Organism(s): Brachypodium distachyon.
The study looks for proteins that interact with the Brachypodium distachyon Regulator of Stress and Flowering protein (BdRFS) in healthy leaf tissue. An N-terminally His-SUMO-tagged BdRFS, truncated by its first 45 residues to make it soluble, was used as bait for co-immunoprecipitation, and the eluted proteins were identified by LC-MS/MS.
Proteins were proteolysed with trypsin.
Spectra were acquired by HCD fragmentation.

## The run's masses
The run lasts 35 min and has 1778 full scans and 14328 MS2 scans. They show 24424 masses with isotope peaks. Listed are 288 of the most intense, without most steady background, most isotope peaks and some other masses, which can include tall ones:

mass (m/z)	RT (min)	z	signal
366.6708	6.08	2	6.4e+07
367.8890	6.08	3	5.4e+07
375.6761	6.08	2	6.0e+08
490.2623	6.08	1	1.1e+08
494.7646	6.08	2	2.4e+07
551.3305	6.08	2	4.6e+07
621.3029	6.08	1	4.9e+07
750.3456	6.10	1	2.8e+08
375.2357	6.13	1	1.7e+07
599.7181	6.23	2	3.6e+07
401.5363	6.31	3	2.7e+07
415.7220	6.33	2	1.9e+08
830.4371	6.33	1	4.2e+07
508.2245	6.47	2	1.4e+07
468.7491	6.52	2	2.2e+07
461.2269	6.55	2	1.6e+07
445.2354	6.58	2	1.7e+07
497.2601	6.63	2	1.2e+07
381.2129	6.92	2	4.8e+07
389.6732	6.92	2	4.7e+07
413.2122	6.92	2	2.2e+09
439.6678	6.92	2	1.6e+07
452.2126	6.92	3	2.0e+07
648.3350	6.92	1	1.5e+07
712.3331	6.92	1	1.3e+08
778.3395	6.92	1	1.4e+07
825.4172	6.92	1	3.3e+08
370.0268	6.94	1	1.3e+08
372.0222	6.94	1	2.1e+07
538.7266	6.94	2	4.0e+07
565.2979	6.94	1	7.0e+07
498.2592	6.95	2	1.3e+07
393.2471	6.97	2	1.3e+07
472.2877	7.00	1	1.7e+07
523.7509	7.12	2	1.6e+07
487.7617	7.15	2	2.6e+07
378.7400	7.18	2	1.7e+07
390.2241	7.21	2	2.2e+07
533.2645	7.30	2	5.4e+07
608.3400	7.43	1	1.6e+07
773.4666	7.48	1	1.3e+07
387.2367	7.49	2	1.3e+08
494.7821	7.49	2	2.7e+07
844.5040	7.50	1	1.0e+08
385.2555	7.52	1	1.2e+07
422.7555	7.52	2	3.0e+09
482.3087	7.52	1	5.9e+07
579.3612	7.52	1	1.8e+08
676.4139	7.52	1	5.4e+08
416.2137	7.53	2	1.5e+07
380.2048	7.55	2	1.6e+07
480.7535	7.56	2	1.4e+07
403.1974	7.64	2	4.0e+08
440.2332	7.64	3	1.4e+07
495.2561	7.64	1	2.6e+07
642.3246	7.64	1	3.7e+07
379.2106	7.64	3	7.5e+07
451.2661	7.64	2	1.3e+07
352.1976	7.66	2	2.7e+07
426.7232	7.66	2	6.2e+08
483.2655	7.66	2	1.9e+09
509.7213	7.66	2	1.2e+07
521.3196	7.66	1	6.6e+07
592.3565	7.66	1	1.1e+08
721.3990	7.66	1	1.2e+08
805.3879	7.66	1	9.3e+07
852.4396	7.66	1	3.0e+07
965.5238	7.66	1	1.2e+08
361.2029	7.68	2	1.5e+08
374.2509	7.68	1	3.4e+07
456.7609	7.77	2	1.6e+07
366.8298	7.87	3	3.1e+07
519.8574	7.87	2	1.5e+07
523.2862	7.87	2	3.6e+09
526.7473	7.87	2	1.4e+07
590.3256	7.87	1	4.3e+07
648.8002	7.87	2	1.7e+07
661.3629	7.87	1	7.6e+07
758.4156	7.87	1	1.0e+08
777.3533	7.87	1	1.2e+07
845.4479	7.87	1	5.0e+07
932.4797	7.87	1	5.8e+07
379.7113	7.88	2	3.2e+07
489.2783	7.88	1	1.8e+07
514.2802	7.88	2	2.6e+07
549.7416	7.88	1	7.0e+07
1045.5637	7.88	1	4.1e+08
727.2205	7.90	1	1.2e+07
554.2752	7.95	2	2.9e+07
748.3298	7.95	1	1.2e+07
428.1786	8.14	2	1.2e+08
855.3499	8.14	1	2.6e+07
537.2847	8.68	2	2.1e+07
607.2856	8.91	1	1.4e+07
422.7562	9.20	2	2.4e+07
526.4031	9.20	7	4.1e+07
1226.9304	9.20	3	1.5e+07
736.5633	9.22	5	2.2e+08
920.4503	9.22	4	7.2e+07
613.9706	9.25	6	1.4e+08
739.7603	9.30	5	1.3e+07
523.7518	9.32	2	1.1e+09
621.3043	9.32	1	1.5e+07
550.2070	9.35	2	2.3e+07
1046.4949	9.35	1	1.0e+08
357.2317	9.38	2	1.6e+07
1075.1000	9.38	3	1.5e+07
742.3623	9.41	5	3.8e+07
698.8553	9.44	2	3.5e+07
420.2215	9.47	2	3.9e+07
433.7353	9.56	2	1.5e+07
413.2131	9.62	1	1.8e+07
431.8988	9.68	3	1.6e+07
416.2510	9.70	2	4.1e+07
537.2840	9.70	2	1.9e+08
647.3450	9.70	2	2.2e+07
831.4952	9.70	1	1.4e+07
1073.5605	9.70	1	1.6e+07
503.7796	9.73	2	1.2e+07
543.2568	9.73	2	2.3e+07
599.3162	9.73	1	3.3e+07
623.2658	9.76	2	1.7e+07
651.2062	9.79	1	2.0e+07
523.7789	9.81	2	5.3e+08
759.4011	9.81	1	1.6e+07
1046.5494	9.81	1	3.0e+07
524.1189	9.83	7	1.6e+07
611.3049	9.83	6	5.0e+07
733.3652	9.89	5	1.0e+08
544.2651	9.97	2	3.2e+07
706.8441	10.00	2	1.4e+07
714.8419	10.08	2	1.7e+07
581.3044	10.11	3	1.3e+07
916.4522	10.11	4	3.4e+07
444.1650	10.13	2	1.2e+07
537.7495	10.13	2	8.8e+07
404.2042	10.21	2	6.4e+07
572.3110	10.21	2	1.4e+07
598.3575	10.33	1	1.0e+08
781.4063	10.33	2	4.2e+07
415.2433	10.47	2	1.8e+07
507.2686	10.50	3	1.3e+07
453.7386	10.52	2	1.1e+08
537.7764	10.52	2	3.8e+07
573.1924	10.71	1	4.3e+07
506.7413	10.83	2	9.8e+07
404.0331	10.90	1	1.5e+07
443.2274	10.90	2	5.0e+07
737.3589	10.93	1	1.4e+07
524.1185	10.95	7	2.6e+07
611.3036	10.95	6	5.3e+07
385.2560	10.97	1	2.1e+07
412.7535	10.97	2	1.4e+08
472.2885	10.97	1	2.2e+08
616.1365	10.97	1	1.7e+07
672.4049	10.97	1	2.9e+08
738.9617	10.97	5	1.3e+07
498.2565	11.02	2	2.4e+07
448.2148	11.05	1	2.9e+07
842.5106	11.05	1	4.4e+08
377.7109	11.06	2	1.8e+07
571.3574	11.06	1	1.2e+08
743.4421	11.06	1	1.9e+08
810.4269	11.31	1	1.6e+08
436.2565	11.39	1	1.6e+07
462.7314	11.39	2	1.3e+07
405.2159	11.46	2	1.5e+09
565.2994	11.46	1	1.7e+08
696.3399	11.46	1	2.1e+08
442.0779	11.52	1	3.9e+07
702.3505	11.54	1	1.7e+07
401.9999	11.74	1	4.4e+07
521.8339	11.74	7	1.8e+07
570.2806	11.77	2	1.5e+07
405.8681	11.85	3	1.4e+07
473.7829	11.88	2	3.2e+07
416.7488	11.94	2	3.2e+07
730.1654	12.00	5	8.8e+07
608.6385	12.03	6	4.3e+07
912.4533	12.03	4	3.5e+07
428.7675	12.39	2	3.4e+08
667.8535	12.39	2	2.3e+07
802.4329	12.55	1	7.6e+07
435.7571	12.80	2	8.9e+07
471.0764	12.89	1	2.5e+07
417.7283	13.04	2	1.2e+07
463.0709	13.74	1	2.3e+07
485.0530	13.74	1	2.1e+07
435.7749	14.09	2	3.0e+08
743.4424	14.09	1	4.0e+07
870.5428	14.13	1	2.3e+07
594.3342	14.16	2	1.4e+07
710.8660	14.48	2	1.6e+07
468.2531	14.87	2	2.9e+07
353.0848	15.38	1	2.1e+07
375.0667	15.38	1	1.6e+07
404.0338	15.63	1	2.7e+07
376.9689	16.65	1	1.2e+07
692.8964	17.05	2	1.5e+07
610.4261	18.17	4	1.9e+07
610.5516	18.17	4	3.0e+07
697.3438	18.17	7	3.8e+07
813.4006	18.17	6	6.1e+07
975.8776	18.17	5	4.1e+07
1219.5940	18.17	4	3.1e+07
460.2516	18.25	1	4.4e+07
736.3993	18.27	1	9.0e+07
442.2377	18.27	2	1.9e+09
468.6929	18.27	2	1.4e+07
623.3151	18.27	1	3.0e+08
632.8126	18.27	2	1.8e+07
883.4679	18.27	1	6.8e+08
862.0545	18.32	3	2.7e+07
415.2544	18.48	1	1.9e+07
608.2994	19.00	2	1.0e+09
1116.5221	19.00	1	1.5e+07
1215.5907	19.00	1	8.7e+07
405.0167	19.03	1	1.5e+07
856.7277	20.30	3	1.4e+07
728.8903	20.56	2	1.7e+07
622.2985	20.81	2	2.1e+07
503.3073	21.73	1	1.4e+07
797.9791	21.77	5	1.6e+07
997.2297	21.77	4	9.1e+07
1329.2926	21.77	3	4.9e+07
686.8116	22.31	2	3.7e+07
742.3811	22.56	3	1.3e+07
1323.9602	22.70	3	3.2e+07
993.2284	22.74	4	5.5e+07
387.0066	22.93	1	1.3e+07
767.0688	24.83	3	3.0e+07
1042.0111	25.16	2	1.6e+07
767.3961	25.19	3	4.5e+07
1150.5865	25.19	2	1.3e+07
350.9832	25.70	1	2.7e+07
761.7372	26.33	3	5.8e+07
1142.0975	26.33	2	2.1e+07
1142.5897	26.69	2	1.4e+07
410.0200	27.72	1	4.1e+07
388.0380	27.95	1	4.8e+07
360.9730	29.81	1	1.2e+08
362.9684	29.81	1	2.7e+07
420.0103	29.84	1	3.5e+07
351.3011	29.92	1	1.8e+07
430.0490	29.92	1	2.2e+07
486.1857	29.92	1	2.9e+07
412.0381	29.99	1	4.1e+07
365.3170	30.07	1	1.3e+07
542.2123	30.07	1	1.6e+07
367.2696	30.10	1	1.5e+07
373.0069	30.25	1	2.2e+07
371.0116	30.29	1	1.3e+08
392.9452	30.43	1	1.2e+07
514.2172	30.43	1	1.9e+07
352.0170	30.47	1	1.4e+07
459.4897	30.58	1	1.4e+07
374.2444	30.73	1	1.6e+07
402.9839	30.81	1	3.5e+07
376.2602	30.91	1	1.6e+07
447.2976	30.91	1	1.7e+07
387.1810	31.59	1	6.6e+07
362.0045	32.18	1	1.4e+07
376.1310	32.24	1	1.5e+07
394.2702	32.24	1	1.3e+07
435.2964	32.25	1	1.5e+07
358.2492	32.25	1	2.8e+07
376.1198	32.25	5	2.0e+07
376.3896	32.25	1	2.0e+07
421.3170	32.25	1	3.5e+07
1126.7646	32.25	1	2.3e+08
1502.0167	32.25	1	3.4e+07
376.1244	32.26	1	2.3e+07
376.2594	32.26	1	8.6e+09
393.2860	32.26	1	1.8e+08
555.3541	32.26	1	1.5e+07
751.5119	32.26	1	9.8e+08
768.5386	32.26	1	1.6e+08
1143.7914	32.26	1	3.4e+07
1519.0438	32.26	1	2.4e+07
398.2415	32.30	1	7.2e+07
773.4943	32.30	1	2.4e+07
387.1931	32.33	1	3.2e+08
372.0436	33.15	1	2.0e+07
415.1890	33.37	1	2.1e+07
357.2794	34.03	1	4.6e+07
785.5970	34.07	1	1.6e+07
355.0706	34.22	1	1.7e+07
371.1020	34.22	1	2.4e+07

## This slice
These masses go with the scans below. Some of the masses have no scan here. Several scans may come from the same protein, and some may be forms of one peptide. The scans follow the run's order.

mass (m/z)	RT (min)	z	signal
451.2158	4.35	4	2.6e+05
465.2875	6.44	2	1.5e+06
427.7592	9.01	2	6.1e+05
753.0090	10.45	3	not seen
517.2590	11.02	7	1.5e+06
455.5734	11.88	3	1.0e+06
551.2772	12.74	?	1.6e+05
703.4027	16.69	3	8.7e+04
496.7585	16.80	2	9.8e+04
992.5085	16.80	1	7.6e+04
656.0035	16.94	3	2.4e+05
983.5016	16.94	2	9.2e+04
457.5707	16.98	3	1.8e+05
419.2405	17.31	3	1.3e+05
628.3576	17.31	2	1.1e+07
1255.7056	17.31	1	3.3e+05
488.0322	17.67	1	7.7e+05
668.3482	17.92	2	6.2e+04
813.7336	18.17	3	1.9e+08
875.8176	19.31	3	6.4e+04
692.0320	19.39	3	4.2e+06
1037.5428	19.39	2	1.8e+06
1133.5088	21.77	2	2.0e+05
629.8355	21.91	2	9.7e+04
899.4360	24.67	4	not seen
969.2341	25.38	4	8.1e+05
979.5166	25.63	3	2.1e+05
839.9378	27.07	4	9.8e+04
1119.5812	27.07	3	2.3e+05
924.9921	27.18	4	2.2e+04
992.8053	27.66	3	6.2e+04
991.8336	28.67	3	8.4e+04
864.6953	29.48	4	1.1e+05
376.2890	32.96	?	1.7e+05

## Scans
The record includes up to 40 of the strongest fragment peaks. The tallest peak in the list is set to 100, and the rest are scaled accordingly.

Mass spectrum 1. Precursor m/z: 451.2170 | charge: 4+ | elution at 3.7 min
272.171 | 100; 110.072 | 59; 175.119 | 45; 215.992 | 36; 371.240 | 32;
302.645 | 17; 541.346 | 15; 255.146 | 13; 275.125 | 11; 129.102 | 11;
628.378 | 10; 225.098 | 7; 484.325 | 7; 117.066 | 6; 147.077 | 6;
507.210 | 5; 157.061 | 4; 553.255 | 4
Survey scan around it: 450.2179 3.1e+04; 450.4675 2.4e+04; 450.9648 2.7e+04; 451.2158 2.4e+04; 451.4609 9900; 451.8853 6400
Marked peaks: none
Top candidate: no reliable match

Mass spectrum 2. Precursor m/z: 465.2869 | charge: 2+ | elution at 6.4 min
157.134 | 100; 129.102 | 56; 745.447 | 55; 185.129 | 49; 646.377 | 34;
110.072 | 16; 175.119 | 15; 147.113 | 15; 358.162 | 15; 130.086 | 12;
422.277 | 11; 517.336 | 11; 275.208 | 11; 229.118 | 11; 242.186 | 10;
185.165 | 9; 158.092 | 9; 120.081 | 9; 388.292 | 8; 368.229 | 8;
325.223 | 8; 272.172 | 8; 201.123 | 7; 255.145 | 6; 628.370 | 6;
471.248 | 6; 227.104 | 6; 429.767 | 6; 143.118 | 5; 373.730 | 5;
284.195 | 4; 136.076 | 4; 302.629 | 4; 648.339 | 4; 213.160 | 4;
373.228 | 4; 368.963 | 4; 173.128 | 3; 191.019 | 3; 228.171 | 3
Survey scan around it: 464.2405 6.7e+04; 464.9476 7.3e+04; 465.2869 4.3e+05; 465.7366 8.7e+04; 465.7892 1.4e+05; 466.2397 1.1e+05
Marked peaks:
m/z 147.113: y1
m/z 275.208: y2
m/z 388.292: y3
m/z 517.336: y4
m/z 646.377: y5
m/z 745.447: y6
m/z 373.228: y6++
m/z 429.767: y7++
m/z 185.129: b2
m/z 284.195: b3
m/z 129.102: y1-H2O
m/z 130.086: y1-NH3
m/z 628.370: y5-H2O
m/z 157.134: a2
m/z 185.165: int LV-CO
m/z 201.123: int VE-CO
m/z 213.160: int LV
m/z 229.118: int VE
m/z 242.186: int LK
m/z 358.162: int VEE
m/z 471.248: int LVEE
Top candidate: ALVEELKK [confident, 99%]

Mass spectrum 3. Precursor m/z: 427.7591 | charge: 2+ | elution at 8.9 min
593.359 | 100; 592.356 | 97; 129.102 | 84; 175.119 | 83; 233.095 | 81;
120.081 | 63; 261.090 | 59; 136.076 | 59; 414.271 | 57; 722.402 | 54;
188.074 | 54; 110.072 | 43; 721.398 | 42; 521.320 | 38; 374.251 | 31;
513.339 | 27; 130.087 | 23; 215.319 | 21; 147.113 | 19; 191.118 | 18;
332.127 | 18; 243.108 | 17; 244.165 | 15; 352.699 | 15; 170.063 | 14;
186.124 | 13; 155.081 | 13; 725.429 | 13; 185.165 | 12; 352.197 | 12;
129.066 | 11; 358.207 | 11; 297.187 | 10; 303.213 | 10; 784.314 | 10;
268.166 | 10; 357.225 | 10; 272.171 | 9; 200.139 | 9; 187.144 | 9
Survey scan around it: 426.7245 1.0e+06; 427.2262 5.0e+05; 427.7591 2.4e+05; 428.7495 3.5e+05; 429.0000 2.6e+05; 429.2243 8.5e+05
Marked peaks:
m/z 147.113: y1
m/z 414.271: y4
m/z 513.339: y5
m/z 129.066: b2
m/z 243.108: b3
m/z 129.102: y1-H2O
m/z 130.087: y1-NH3
Top candidate: AGNVVPGIK [probable, 90%]

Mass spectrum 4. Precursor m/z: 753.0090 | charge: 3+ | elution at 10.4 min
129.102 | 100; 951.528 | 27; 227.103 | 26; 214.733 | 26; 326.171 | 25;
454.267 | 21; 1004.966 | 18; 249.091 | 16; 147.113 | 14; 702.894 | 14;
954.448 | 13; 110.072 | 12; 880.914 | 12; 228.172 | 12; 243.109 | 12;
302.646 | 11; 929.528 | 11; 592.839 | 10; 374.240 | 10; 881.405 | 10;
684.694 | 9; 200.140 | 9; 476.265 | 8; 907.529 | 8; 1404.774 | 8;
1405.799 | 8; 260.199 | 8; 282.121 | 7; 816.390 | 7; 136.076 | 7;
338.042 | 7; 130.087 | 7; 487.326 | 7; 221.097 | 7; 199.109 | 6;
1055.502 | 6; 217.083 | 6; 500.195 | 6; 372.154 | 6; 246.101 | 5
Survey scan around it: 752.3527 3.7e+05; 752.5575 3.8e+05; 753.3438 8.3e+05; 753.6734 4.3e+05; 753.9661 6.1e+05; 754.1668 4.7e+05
Marked peaks:
m/z 147.113: y1
m/z 816.390: y13++
m/z 880.914: y14++
m/z 954.448: y15++
m/z 1004.966: y16++
m/z 1055.502: y17++
m/z 249.091: b2
m/z 129.102: y1-H2O
m/z 130.087: y1-NH3
m/z 221.097: a2
m/z 136.076: imm(Y)
Top candidate: M[+15.9949]TTFEESERESEYGYVRK [probable, 90%]

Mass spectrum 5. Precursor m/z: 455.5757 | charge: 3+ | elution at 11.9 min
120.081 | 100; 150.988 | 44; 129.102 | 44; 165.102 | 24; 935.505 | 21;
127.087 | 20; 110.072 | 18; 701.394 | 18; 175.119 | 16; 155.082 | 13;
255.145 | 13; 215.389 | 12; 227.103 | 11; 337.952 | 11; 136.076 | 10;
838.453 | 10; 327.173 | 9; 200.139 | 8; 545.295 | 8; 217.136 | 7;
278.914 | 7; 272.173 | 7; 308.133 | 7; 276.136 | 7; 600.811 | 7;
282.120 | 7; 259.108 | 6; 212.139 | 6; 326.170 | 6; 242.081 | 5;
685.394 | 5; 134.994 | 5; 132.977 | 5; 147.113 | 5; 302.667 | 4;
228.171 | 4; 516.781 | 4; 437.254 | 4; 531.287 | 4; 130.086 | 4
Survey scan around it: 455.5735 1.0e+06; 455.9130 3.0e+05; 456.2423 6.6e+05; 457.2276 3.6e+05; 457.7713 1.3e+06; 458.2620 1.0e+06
Marked peaks: none
Top candidate: none found

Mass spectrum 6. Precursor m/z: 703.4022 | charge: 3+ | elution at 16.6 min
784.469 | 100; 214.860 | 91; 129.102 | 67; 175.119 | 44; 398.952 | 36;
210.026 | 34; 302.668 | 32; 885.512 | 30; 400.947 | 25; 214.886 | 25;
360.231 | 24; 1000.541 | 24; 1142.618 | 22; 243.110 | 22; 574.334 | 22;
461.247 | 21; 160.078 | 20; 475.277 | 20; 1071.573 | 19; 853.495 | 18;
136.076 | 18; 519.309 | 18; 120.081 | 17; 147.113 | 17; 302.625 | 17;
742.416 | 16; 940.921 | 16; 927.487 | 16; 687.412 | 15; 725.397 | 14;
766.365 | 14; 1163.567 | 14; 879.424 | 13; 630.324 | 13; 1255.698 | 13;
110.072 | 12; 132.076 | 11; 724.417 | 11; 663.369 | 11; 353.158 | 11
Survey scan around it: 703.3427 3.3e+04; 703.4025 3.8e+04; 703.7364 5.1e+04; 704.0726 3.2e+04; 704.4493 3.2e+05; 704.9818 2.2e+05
Marked peaks:
m/z 175.119: y1
m/z 461.247: y4
m/z 574.334: y5
m/z 687.412: y6
m/z 784.469: y7
m/z 885.512: y8
m/z 1000.541: y9
m/z 1071.573: y10
m/z 1142.618: y11
m/z 1255.698: y12
m/z 725.397: b7
m/z 853.495: b8
m/z 519.309: b10++
m/z 475.277: b9-NH3++
Top candidate: TPRPVSSKLAADTPLLTGQR [confident, 99%]

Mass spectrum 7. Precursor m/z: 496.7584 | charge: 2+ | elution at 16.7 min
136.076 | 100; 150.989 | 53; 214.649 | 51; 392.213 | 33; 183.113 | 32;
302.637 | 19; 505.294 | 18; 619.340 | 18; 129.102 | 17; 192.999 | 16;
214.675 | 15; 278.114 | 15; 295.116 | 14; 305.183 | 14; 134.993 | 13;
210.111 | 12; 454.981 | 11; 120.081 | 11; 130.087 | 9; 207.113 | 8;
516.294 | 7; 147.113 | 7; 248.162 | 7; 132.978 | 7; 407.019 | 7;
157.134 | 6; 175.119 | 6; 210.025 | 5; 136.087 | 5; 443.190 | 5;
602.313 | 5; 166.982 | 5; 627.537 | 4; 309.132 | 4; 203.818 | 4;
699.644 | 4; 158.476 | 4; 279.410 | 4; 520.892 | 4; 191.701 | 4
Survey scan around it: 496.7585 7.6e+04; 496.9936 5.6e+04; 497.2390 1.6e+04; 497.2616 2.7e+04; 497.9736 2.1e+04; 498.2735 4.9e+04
Marked peaks:
m/z 147.113: y1
m/z 248.162: y2
m/z 305.183: y3
m/z 392.213: y4
m/z 505.294: y5
m/z 619.340: y6
m/z 129.102: y1-H2O
m/z 130.087: y1-NH3
m/z 602.313: y6-NH3
m/z 183.113: a2
m/z 278.114: int YN
m/z 136.076: imm(Y)
Top candidate: [-17.0265]-QVYNISGTK [confident, 99%]

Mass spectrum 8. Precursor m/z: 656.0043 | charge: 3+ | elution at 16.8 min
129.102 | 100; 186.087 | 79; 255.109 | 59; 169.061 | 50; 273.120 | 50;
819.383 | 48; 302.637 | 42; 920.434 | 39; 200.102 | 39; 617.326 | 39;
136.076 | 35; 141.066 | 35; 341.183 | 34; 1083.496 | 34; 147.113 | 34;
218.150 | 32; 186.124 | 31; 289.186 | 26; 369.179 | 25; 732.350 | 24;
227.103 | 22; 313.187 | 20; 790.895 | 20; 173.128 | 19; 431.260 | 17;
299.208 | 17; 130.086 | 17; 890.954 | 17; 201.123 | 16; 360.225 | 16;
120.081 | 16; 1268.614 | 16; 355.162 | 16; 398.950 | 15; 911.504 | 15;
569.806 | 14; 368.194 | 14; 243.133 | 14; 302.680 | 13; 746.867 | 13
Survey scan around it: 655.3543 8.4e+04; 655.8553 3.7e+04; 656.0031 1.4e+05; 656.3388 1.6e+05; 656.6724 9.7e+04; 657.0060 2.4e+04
Marked peaks:
m/z 147.113: y1
m/z 218.150: y2
m/z 289.186: y3
m/z 360.225: y4
m/z 431.260: y5
m/z 617.326: y7
m/z 732.350: y8
m/z 819.383: y9
m/z 920.434: y10
m/z 1083.496: y11
m/z 1268.614: y13
m/z 790.895: y16++
m/z 890.954: y18++
m/z 186.087: b2
m/z 273.120: b3
m/z 129.102: y1-H2O
m/z 130.086: y1-NH3
m/z 201.123: y2-NH3
m/z 746.867: y15-NH3++
m/z 169.061: b2-NH3
m/z 255.109: b3-H2O
m/z 368.194: b4-H2O
m/z 369.179: b4-NH3
m/z 186.124: int GK
m/z 200.102: int AQ
m/z 299.208: int LGK
m/z 313.187: int LAQ
m/z 136.076: imm(Y)
Top candidate: ANSLAQLGKYTSDGEAAAAK [confident, 99%]

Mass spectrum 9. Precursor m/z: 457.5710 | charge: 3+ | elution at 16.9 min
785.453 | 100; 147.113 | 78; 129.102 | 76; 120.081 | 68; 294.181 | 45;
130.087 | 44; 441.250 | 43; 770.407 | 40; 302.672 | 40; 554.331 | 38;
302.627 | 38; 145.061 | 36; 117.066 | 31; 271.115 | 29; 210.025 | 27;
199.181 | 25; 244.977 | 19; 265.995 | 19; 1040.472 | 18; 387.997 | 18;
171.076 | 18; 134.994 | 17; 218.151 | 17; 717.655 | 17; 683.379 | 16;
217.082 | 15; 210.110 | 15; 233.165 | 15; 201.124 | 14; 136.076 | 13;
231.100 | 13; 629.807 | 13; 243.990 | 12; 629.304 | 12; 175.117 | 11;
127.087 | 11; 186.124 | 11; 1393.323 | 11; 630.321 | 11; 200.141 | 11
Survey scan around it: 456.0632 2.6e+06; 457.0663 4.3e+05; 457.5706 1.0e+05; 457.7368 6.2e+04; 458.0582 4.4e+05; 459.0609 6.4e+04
Marked peaks: none
Top candidate: no confident match

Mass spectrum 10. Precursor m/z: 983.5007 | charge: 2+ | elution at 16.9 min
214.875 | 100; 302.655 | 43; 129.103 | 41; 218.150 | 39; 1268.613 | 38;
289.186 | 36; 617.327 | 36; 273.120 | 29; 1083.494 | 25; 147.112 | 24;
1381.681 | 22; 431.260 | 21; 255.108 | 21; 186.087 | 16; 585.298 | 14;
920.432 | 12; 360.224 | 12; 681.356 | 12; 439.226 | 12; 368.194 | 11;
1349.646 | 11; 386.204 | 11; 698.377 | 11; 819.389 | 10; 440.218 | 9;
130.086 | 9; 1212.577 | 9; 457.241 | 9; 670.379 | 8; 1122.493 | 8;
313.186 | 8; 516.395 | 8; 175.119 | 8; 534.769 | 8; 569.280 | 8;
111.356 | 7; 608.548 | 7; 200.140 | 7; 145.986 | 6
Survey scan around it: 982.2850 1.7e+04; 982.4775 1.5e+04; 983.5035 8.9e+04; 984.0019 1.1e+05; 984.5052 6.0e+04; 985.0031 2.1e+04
The same neutral mass as scan 8, in a different charge state and at about the same time. The peaks in common include that scan's y3, y4, y5, y7, y9, y10, y11 and y13.
Marked peaks:
m/z 147.112: y1
m/z 218.150: y2
m/z 289.186: y3
m/z 360.224: y4
m/z 431.260: y5
m/z 617.327: y7
m/z 819.389: y9
m/z 920.432: y10
m/z 1083.494: y11
m/z 1268.613: y13
m/z 186.087: b2
m/z 273.120: b3
m/z 386.204: b4
m/z 457.241: b5
m/z 585.298: b6
m/z 698.377: b7
m/z 129.103: y1-H2O
m/z 130.086: y1-NH3
m/z 200.140: y2-H2O
m/z 255.108: b3-H2O
m/z 368.194: b4-H2O
m/z 439.226: b5-H2O
m/z 440.218: b5-NH3
m/z 681.356: b7-NH3
m/z 313.186: int LAQ
Top candidate: ANSLAQLGKYTSDGEAAAAK [confident, 99%]

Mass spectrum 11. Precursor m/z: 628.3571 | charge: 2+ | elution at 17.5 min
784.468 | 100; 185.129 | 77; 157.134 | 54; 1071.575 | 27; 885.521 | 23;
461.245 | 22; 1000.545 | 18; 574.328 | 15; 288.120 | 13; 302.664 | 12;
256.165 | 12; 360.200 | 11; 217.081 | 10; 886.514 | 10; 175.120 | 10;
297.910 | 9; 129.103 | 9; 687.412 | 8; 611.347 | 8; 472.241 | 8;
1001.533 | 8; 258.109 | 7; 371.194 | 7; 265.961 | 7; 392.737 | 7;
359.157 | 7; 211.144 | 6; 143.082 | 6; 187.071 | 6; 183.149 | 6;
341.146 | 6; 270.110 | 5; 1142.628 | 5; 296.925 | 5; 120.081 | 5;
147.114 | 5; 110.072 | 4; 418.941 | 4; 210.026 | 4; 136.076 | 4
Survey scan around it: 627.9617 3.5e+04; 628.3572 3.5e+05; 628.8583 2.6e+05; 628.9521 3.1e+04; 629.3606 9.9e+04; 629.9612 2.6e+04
Relative to scan 6, this peptide measures about 852.49 Da lighter. The peaks in common include scan 6's y4, y5, y6, y7, y8, y9, y10 and y11.
Marked peaks:
m/z 175.120: y1
m/z 360.200: y3
m/z 461.245: y4
m/z 574.328: y5
m/z 687.412: y6
m/z 784.468: y7
m/z 392.737: y7++
m/z 885.521: y8
m/z 1000.545: y9
m/z 1071.575: y10
m/z 1142.628: y11
m/z 185.129: b2
m/z 256.165: b3
m/z 371.194: b4
m/z 472.241: b5
m/z 157.134: a2
m/z 143.082: int AA
m/z 183.149: int PL-CO
m/z 187.071: int AD
m/z 211.144: int PL
m/z 217.081: int DT
m/z 258.109: int AAD
m/z 270.110: int ADT-H2O
m/z 288.120: int ADT
m/z 359.157: int AADT
Top candidate: LAADTPLLTGQR [confident, 99%]

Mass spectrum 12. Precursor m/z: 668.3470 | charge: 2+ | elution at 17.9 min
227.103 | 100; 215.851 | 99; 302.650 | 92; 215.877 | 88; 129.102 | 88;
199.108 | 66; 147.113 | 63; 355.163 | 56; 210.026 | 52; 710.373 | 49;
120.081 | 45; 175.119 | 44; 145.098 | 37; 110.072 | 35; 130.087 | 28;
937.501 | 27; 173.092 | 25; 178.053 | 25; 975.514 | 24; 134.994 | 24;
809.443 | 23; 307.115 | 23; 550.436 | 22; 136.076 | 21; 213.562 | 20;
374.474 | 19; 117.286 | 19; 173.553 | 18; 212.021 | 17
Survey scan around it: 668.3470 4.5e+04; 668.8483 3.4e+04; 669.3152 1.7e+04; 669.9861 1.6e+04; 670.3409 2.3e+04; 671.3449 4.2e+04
Marked peaks: none
Top candidate: no confident match

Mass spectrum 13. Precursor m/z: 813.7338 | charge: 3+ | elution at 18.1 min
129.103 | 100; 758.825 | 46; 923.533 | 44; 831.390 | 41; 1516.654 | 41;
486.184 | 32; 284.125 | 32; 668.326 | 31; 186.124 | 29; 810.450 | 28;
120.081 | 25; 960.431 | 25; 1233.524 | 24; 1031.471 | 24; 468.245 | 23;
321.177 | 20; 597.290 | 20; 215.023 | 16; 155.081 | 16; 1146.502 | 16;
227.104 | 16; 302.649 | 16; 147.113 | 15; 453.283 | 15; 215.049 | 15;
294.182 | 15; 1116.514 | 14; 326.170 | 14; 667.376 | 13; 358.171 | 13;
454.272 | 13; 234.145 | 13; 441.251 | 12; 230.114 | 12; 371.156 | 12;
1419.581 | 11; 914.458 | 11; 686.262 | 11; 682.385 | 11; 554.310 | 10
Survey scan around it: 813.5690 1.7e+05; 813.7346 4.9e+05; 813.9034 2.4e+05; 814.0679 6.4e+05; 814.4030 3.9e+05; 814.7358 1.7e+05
Marked peaks:
m/z 147.113: y1
m/z 234.145: y2
m/z 321.177: y3
m/z 468.245: y4
m/z 597.290: y5
m/z 668.326: y6
m/z 831.390: y7
m/z 960.431: y8
m/z 1031.471: y9
m/z 1146.502: y10
m/z 1233.524: y11
m/z 1419.581: y13
m/z 1516.654: y14
m/z 758.825: y14++
m/z 186.124: b2
m/z 453.283: b5
m/z 682.385: b7
m/z 810.450: b8
m/z 923.533: b9
m/z 129.103: y1-H2O
m/z 155.081: int PG
m/z 230.114: int TQ
m/z 284.125: int PGE
m/z 358.171: int TQQ
m/z 371.156: int PGES
m/z 486.184: int PGESD
m/z 667.376: int PVTQQL
m/z 120.081: imm(F)
Top candidate: GKAPVTQQLPGESDAEYAEFSSK [confident, 99%]

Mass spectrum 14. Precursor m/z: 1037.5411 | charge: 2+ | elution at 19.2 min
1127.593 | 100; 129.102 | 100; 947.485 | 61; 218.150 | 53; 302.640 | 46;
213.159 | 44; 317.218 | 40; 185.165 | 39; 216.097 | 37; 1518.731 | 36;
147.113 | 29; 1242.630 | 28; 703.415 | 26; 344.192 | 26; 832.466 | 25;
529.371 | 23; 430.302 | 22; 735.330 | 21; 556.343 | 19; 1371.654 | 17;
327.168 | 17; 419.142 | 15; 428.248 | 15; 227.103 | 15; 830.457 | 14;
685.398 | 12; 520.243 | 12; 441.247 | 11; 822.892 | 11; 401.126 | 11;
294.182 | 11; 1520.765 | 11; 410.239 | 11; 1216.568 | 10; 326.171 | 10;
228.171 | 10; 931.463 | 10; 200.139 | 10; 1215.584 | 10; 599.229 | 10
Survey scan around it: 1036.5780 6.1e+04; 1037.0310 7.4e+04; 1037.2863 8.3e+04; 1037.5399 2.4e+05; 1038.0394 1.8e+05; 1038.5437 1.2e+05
Marked peaks:
m/z 147.113: y1
m/z 218.150: y2
m/z 317.218: y3
m/z 430.302: y4
m/z 529.371: y5
m/z 830.457: y8
m/z 1127.593: y11
m/z 1242.630: y12
m/z 1371.654: y13
m/z 1518.731: y14
m/z 931.463: y17++
m/z 213.159: b2
m/z 428.248: b4
m/z 556.343: b5
m/z 703.415: b6
m/z 832.466: b7
m/z 947.485: b8
m/z 822.892: b15++
m/z 129.102: y1-H2O
m/z 200.139: y2-H2O
m/z 410.239: b4-H2O
m/z 685.398: b6-H2O
m/z 185.165: a2
m/z 216.097: int SQ
m/z 344.192: int SQK
m/z 520.243: int KFED
m/z 599.229: int PAEGED
Top candidate: LVSQKFEDPAEGEDVLVAK [confident, 99%]

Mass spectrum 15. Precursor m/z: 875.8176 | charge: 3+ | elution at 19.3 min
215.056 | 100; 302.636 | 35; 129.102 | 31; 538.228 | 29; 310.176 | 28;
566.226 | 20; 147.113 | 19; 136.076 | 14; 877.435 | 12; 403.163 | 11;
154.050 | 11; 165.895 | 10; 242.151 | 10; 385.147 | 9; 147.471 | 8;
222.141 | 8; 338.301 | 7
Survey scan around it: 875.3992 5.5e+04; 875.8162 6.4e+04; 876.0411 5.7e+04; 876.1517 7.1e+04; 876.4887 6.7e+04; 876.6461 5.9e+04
Marked peaks: none
Top candidate: none found

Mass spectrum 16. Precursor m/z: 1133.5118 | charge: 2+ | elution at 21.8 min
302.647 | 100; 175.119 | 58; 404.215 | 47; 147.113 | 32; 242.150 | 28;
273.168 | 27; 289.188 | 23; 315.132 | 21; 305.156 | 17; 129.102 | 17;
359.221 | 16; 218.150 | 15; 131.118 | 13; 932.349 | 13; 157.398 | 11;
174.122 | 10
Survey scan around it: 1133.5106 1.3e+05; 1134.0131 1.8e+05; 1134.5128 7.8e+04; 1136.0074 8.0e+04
Marked peaks: none
Top candidate: unknown

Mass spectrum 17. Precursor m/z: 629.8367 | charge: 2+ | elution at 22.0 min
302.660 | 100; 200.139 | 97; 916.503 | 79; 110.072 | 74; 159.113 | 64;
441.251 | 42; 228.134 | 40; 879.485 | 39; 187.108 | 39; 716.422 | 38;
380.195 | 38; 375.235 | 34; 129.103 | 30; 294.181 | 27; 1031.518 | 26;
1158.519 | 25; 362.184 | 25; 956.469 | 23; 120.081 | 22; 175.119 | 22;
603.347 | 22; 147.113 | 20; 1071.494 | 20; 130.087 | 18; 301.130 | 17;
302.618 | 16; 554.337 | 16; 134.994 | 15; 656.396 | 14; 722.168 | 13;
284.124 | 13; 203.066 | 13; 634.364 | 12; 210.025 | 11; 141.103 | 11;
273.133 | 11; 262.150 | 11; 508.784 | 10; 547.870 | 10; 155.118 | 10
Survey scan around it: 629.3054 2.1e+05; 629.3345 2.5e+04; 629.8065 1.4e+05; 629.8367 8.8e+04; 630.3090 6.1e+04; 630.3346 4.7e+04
Marked peaks: none
Top candidate: not identified

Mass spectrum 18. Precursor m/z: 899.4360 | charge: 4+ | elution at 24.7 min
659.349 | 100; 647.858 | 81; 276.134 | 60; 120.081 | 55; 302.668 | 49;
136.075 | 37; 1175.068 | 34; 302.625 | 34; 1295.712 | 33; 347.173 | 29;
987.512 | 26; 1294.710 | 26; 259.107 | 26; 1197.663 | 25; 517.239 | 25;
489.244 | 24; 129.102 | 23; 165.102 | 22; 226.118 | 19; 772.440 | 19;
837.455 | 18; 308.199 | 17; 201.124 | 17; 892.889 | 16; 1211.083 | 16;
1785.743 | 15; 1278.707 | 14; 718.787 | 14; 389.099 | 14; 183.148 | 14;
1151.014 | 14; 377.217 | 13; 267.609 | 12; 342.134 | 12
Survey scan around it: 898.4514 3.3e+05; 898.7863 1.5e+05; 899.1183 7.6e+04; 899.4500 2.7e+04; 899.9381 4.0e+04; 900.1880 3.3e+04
Marked peaks:
m/z 659.349: y7
m/z 772.440: y8
m/z 987.512: y10
m/z 1197.663: y12
m/z 1294.710: y13
m/z 647.858: y13++
m/z 892.889: b16++
m/z 1151.014: b22++
m/z 129.102: y1-H2O
m/z 201.124: int LS
m/z 226.118: int PGA
m/z 308.199: int PPL
m/z 517.239: int PGAYGA
m/z 120.081: imm(F)
m/z 136.075: imm(Y)
m/z 1295.712: y13 M+1
Top candidate: EQHHDVSQGTLGM[+15.9949]NAYPGAYGAPPLSQLPFGGGPK [possible, 60%]

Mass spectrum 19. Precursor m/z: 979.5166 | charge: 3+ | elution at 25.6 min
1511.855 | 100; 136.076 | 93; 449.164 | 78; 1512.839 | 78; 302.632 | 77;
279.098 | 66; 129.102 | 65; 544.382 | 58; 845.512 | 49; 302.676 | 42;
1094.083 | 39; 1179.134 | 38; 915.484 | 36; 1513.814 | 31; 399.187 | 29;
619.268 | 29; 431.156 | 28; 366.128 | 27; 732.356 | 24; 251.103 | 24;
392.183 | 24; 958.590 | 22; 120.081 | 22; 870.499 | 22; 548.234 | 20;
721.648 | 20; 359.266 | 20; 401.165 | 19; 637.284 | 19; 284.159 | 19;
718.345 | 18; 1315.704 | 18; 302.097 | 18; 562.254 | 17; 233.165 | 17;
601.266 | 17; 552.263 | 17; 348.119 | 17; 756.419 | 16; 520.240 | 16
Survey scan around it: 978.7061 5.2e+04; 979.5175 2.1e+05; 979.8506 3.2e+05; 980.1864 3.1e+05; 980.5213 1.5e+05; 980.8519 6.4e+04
Marked peaks:
m/z 359.266: y3
m/z 544.382: y5
m/z 845.512: y8
m/z 958.590: y9
m/z 1315.704: y13
m/z 1511.855: y15
m/z 756.419: y15++
m/z 1094.083: y21++
m/z 1179.134: y23++
m/z 279.098: b2
m/z 366.128: b3
m/z 637.284: b6
m/z 129.102: y1-H2O
m/z 348.119: b3-H2O
m/z 449.164: b4-H2O
m/z 562.254: b5-H2O
m/z 619.268: b6-H2O
m/z 732.356: b7-H2O
m/z 251.103: a2
m/z 302.097: int DAD
m/z 401.165: int DADV
m/z 120.081: imm(F)
m/z 136.076: imm(Y)
Top candidate: YDSTLGIFDADVKPVGDNAISVDGKVIK [probable, 90%]

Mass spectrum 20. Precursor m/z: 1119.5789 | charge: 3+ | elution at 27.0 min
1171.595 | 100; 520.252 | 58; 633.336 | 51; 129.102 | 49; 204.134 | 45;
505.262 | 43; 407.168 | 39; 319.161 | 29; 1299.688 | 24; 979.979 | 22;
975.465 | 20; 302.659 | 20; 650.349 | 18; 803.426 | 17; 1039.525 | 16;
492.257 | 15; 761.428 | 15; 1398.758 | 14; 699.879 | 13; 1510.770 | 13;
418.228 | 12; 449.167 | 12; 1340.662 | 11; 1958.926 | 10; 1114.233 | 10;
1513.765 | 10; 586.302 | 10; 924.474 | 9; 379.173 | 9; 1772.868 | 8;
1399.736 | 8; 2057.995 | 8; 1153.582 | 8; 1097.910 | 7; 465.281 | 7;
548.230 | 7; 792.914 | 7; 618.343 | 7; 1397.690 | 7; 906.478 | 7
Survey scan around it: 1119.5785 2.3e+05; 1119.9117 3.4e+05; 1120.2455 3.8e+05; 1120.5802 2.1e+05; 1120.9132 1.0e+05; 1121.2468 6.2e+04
Marked peaks:
m/z 204.134: y2
m/z 319.161: y3
m/z 418.228: y4
m/z 505.262: y5
m/z 618.343: y6
m/z 803.426: y8
m/z 975.465: y10
m/z 1171.595: y12
m/z 586.302: y12++
m/z 1299.688: y13
m/z 650.349: y13++
m/z 1398.758: y14
m/z 699.879: y14++
m/z 1513.765: y15
m/z 792.914: y16++
m/z 407.168: b4
m/z 520.252: b5
m/z 633.336: b6
m/z 761.428: b7
m/z 1039.525: b9
m/z 1397.690: b13
m/z 1510.770: b14
m/z 1772.868: b16
m/z 1958.926: b18
m/z 979.979: b18++
m/z 2057.995: b19
m/z 129.102: y1-H2O
m/z 1153.582: y12-H2O
m/z 906.478: b8-H2O
m/z 379.173: a4
m/z 492.257: a5
m/z 449.167: int FDAD
Top candidate: [-17.0265]-QASHLLKYDSTLGIFDADVKPVGDNAISVDGK [confident, 99%]

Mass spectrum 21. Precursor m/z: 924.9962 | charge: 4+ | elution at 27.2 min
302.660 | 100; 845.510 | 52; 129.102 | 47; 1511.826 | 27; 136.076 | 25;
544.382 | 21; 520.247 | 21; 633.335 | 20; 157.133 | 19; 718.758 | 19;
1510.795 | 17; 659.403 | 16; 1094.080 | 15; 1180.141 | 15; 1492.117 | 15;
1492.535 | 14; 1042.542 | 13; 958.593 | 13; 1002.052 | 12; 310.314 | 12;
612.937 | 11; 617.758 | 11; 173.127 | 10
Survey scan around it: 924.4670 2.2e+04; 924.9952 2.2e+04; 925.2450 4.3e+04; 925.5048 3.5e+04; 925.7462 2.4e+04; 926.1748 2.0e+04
Relative to scan 20, this peptide measures about 340.24 Da heavier. The peaks in common include scan 20's b5, b6 and b14. Shifted by that mass: that scan's y2 to 544.382 (y5 here), y3 to 659.403 (y6 here), y5 to 845.510 (y8 here), y6 to 958.593 (y9 here), y12 to 1511.826 (y15 here).
Marked peaks:
m/z 544.382: y5
m/z 659.403: y6
m/z 845.510: y8
m/z 958.593: y9
m/z 1511.826: y15
m/z 1094.080: y21++
m/z 520.247: b5
m/z 633.335: b6
m/z 1510.795: b14
m/z 129.102: y1-H2O
m/z 136.076: imm(Y)
Top candidate: [-17.0265]-QASHLLKYDSTLGIFDADVKPVGDNAISVDGKVIK [possible, 60%]

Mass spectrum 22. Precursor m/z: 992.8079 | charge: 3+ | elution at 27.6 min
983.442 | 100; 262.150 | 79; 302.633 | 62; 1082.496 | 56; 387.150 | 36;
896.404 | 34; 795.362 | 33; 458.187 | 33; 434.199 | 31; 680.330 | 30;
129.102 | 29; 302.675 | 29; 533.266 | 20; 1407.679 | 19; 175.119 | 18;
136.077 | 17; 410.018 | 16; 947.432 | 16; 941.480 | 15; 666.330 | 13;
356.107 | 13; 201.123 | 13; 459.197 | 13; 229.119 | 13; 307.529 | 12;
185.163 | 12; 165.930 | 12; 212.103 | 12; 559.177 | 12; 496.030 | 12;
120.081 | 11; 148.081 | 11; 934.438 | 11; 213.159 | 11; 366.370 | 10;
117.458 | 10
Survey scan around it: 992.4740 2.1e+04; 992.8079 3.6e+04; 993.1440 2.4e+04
Marked peaks:
m/z 175.119: y1
m/z 262.150: y2
m/z 434.199: y4
m/z 533.266: y5
m/z 680.330: y6
m/z 795.362: y7
m/z 896.404: y8
m/z 983.442: y9
m/z 1082.496: y10
m/z 1407.679: b14
m/z 947.432: b18++
m/z 212.103: b3-H2O
m/z 185.163: int LV-CO
m/z 201.123: int VE-CO
m/z 213.159: int LV
m/z 229.119: int VE
m/z 120.081: imm(F)
m/z 136.077: imm(Y)
Top candidate: AASEGNLKGIM[+15.9949]GYVEEDLVSTDFVGDSR with an M+1 precursor [probable, 90%]

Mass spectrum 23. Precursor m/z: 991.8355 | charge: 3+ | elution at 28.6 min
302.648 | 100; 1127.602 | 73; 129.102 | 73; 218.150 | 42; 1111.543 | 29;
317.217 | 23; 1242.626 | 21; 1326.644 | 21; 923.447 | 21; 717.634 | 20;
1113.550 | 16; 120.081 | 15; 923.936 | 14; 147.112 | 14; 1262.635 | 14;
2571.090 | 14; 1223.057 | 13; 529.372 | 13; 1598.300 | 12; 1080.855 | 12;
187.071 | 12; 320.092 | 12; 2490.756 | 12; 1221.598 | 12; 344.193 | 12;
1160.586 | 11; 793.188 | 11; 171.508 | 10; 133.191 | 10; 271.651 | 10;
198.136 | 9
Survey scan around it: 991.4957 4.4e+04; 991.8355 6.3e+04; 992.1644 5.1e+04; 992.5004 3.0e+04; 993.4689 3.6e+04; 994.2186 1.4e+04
Marked peaks:
m/z 147.112: y1
m/z 218.150: y2
m/z 317.217: y3
m/z 529.372: y5
m/z 1127.602: y11
m/z 1242.626: y12
m/z 320.092: b3
m/z 1111.543: b9
m/z 1326.644: b11
m/z 923.447: b15++
m/z 129.102: y1-H2O
m/z 187.071: int EG
m/z 344.193: int SQK
m/z 120.081: imm(F)
Top candidate: M[+15.9949]GDLFYRLVSQKFEDPAEGEDVLVAK with an M+1 precursor [probable, 90%]

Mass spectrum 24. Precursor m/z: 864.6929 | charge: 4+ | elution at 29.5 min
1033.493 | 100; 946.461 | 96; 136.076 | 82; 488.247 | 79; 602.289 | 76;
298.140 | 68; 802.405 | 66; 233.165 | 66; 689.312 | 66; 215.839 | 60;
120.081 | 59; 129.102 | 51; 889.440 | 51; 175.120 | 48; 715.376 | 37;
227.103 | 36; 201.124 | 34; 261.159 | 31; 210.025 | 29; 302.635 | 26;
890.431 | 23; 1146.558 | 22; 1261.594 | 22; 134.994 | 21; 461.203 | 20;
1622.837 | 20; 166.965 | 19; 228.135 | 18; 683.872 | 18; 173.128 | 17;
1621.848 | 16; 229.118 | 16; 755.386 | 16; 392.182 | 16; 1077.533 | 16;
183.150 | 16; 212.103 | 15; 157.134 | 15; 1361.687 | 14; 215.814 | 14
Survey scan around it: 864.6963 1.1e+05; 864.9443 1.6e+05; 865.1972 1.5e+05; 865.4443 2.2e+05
Marked peaks:
m/z 175.120: y1
m/z 488.247: y4
m/z 602.289: y5
m/z 715.376: y6
m/z 802.405: y7
m/z 889.440: y8
m/z 946.461: y9
m/z 1033.493: y10
m/z 1261.594: y12
m/z 261.159: b2
m/z 1621.848: b16
m/z 233.165: a2
m/z 173.128: int IS-CO
m/z 201.124: int IS
m/z 212.103: int NP
m/z 227.103: int PE
m/z 228.135: int IN
m/z 229.118: int ID
m/z 298.140: int PEA
m/z 392.182: int YLD
m/z 461.203: int PEAY
m/z 689.312: int PEAYLD
m/z 120.081: imm(F)
m/z 136.076: imm(Y)
Top candidate: IFNGSGKPIDN[+0.9840]GPPILPEAYLDISGSSINPSER [possible, 40%]; alternatively IFN[+0.9840]GSGKPIDNGPPILPEAYLDISGSSINPSER [unlikely, 35%]
These differ only in where the modification sits.

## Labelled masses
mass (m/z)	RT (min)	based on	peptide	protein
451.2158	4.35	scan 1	unassigned	-
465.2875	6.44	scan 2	ALVEELKK	RuBisCO large subunit-binding protein subunit beta, chloroplastic (I1H1D0)
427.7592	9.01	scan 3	AGNVVPGIK	Fructose-bisphosphate aldolase (I1GXE4)
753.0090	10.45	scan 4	M[+15.9949]TTFEESERESEYGYVRK	V-type proton ATPase catalytic subunit A (I1GVU2)
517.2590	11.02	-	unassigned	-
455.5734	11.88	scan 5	unassigned	-
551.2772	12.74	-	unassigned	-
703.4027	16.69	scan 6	TPRPVSSKLAADTPLLTGQR	V-type proton ATPase catalytic subunit A (I1GVU2)
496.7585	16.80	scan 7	[-17.0265]-QVYNISGTK	NAD-dependent epimerase/dehydratase domain-containing protein (I1IIN2)
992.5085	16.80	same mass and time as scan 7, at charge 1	[-17.0265]-QVYNISGTK	NAD-dependent epimerase/dehydratase domain-containing protein (I1IIN2)
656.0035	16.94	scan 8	ANSLAQLGKYTSDGEAAAAK	Fructose-bisphosphate aldolase (I1IN47)
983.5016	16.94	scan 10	ANSLAQLGKYTSDGEAAAAK	Fructose-bisphosphate aldolase (I1IN47)
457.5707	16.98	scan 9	unassigned	-
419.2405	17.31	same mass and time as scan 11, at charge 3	LAADTPLLTGQR	V-type proton ATPase catalytic subunit A (I1GVU2)
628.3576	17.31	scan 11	LAADTPLLTGQR	V-type proton ATPase catalytic subunit A (I1GVU2)
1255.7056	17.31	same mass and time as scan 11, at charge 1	LAADTPLLTGQR	V-type proton ATPase catalytic subunit A (I1GVU2)
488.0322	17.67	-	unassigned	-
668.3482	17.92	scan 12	unassigned	-
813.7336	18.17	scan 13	GKAPVTQQLPGESDAEYAEFSSK	NAD-dependent epimerase/dehydratase domain-containing protein (I1IIN2)
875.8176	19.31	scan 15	unassigned	-
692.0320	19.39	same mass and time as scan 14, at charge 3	LVSQKFEDPAEGEDVLVAK	V-type proton ATPase catalytic subunit A (I1GVU2)
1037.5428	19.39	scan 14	LVSQKFEDPAEGEDVLVAK	V-type proton ATPase catalytic subunit A (I1GVU2)
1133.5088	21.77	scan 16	unassigned	-
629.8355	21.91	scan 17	unassigned	-
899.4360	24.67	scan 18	EQHHDVSQGTLGM[+15.9949]NAYPGAYGAPPLSQLPFGGGPK (uncertain)	RRM domain-containing protein (I1HLM8), if the peptide is right
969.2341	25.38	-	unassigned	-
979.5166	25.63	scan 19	YDSTLGIFDADVKPVGDNAISVDGKVIK	Glyceraldehyde-3-phosphate dehydrogenase (A0A0Q3GPX9)
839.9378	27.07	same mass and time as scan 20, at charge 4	[-17.0265]-QASHLLKYDSTLGIFDADVKPVGDNAISVDGK	Glyceraldehyde-3-phosphate dehydrogenase (A0A0Q3GPX9)
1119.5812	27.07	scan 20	[-17.0265]-QASHLLKYDSTLGIFDADVKPVGDNAISVDGK	Glyceraldehyde-3-phosphate dehydrogenase (A0A0Q3GPX9)
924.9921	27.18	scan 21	[-17.0265]-QASHLLKYDSTLGIFDADVKPVGDNAISVDGKVIK (uncertain)	Glyceraldehyde-3-phosphate dehydrogenase (A0A0Q3GPX9), if the peptide is right
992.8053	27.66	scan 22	AASEGNLKGIM[+15.9949]GYVEEDLVSTDFVGDSR with an M+1 precursor	Glyceraldehyde-3-phosphate dehydrogenase (I1I0M3)
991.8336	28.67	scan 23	M[+15.9949]GDLFYRLVSQKFEDPAEGEDVLVAK with an M+1 precursor	V-type proton ATPase catalytic subunit A (I1GVU2)
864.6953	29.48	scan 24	IFNGSGKPIDN[+0.9840]GPPILPEAYLDISGSSINPSER (only a guess)	Vacuolar proton pump subunit B (I1GXV6), if the peptide is right
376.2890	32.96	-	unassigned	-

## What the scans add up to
- Scans 4, 6, 11, 14 and 23: 5 peptides of V-type proton ATPase catalytic subunit A (LOC100842214, I1GVU2). These scans cover residues 7-24, 213-232 and 576-601 of its 621 residues.
- Scans 7 and 13: 2 peptides of NAD-dependent epimerase/dehydratase domain-containing protein (LOC100821428, I1IIN2). These scans cover residues 86-108 and 269-277 of its 378 residues.
- Scans 19 and 20: 2 peptides of Glyceraldehyde-3-phosphate dehydrogenase (LOC100846055, A0A0Q3GPX9). These scans cover residues 116-150 of its 411 residues. Scan 21 may belong here too.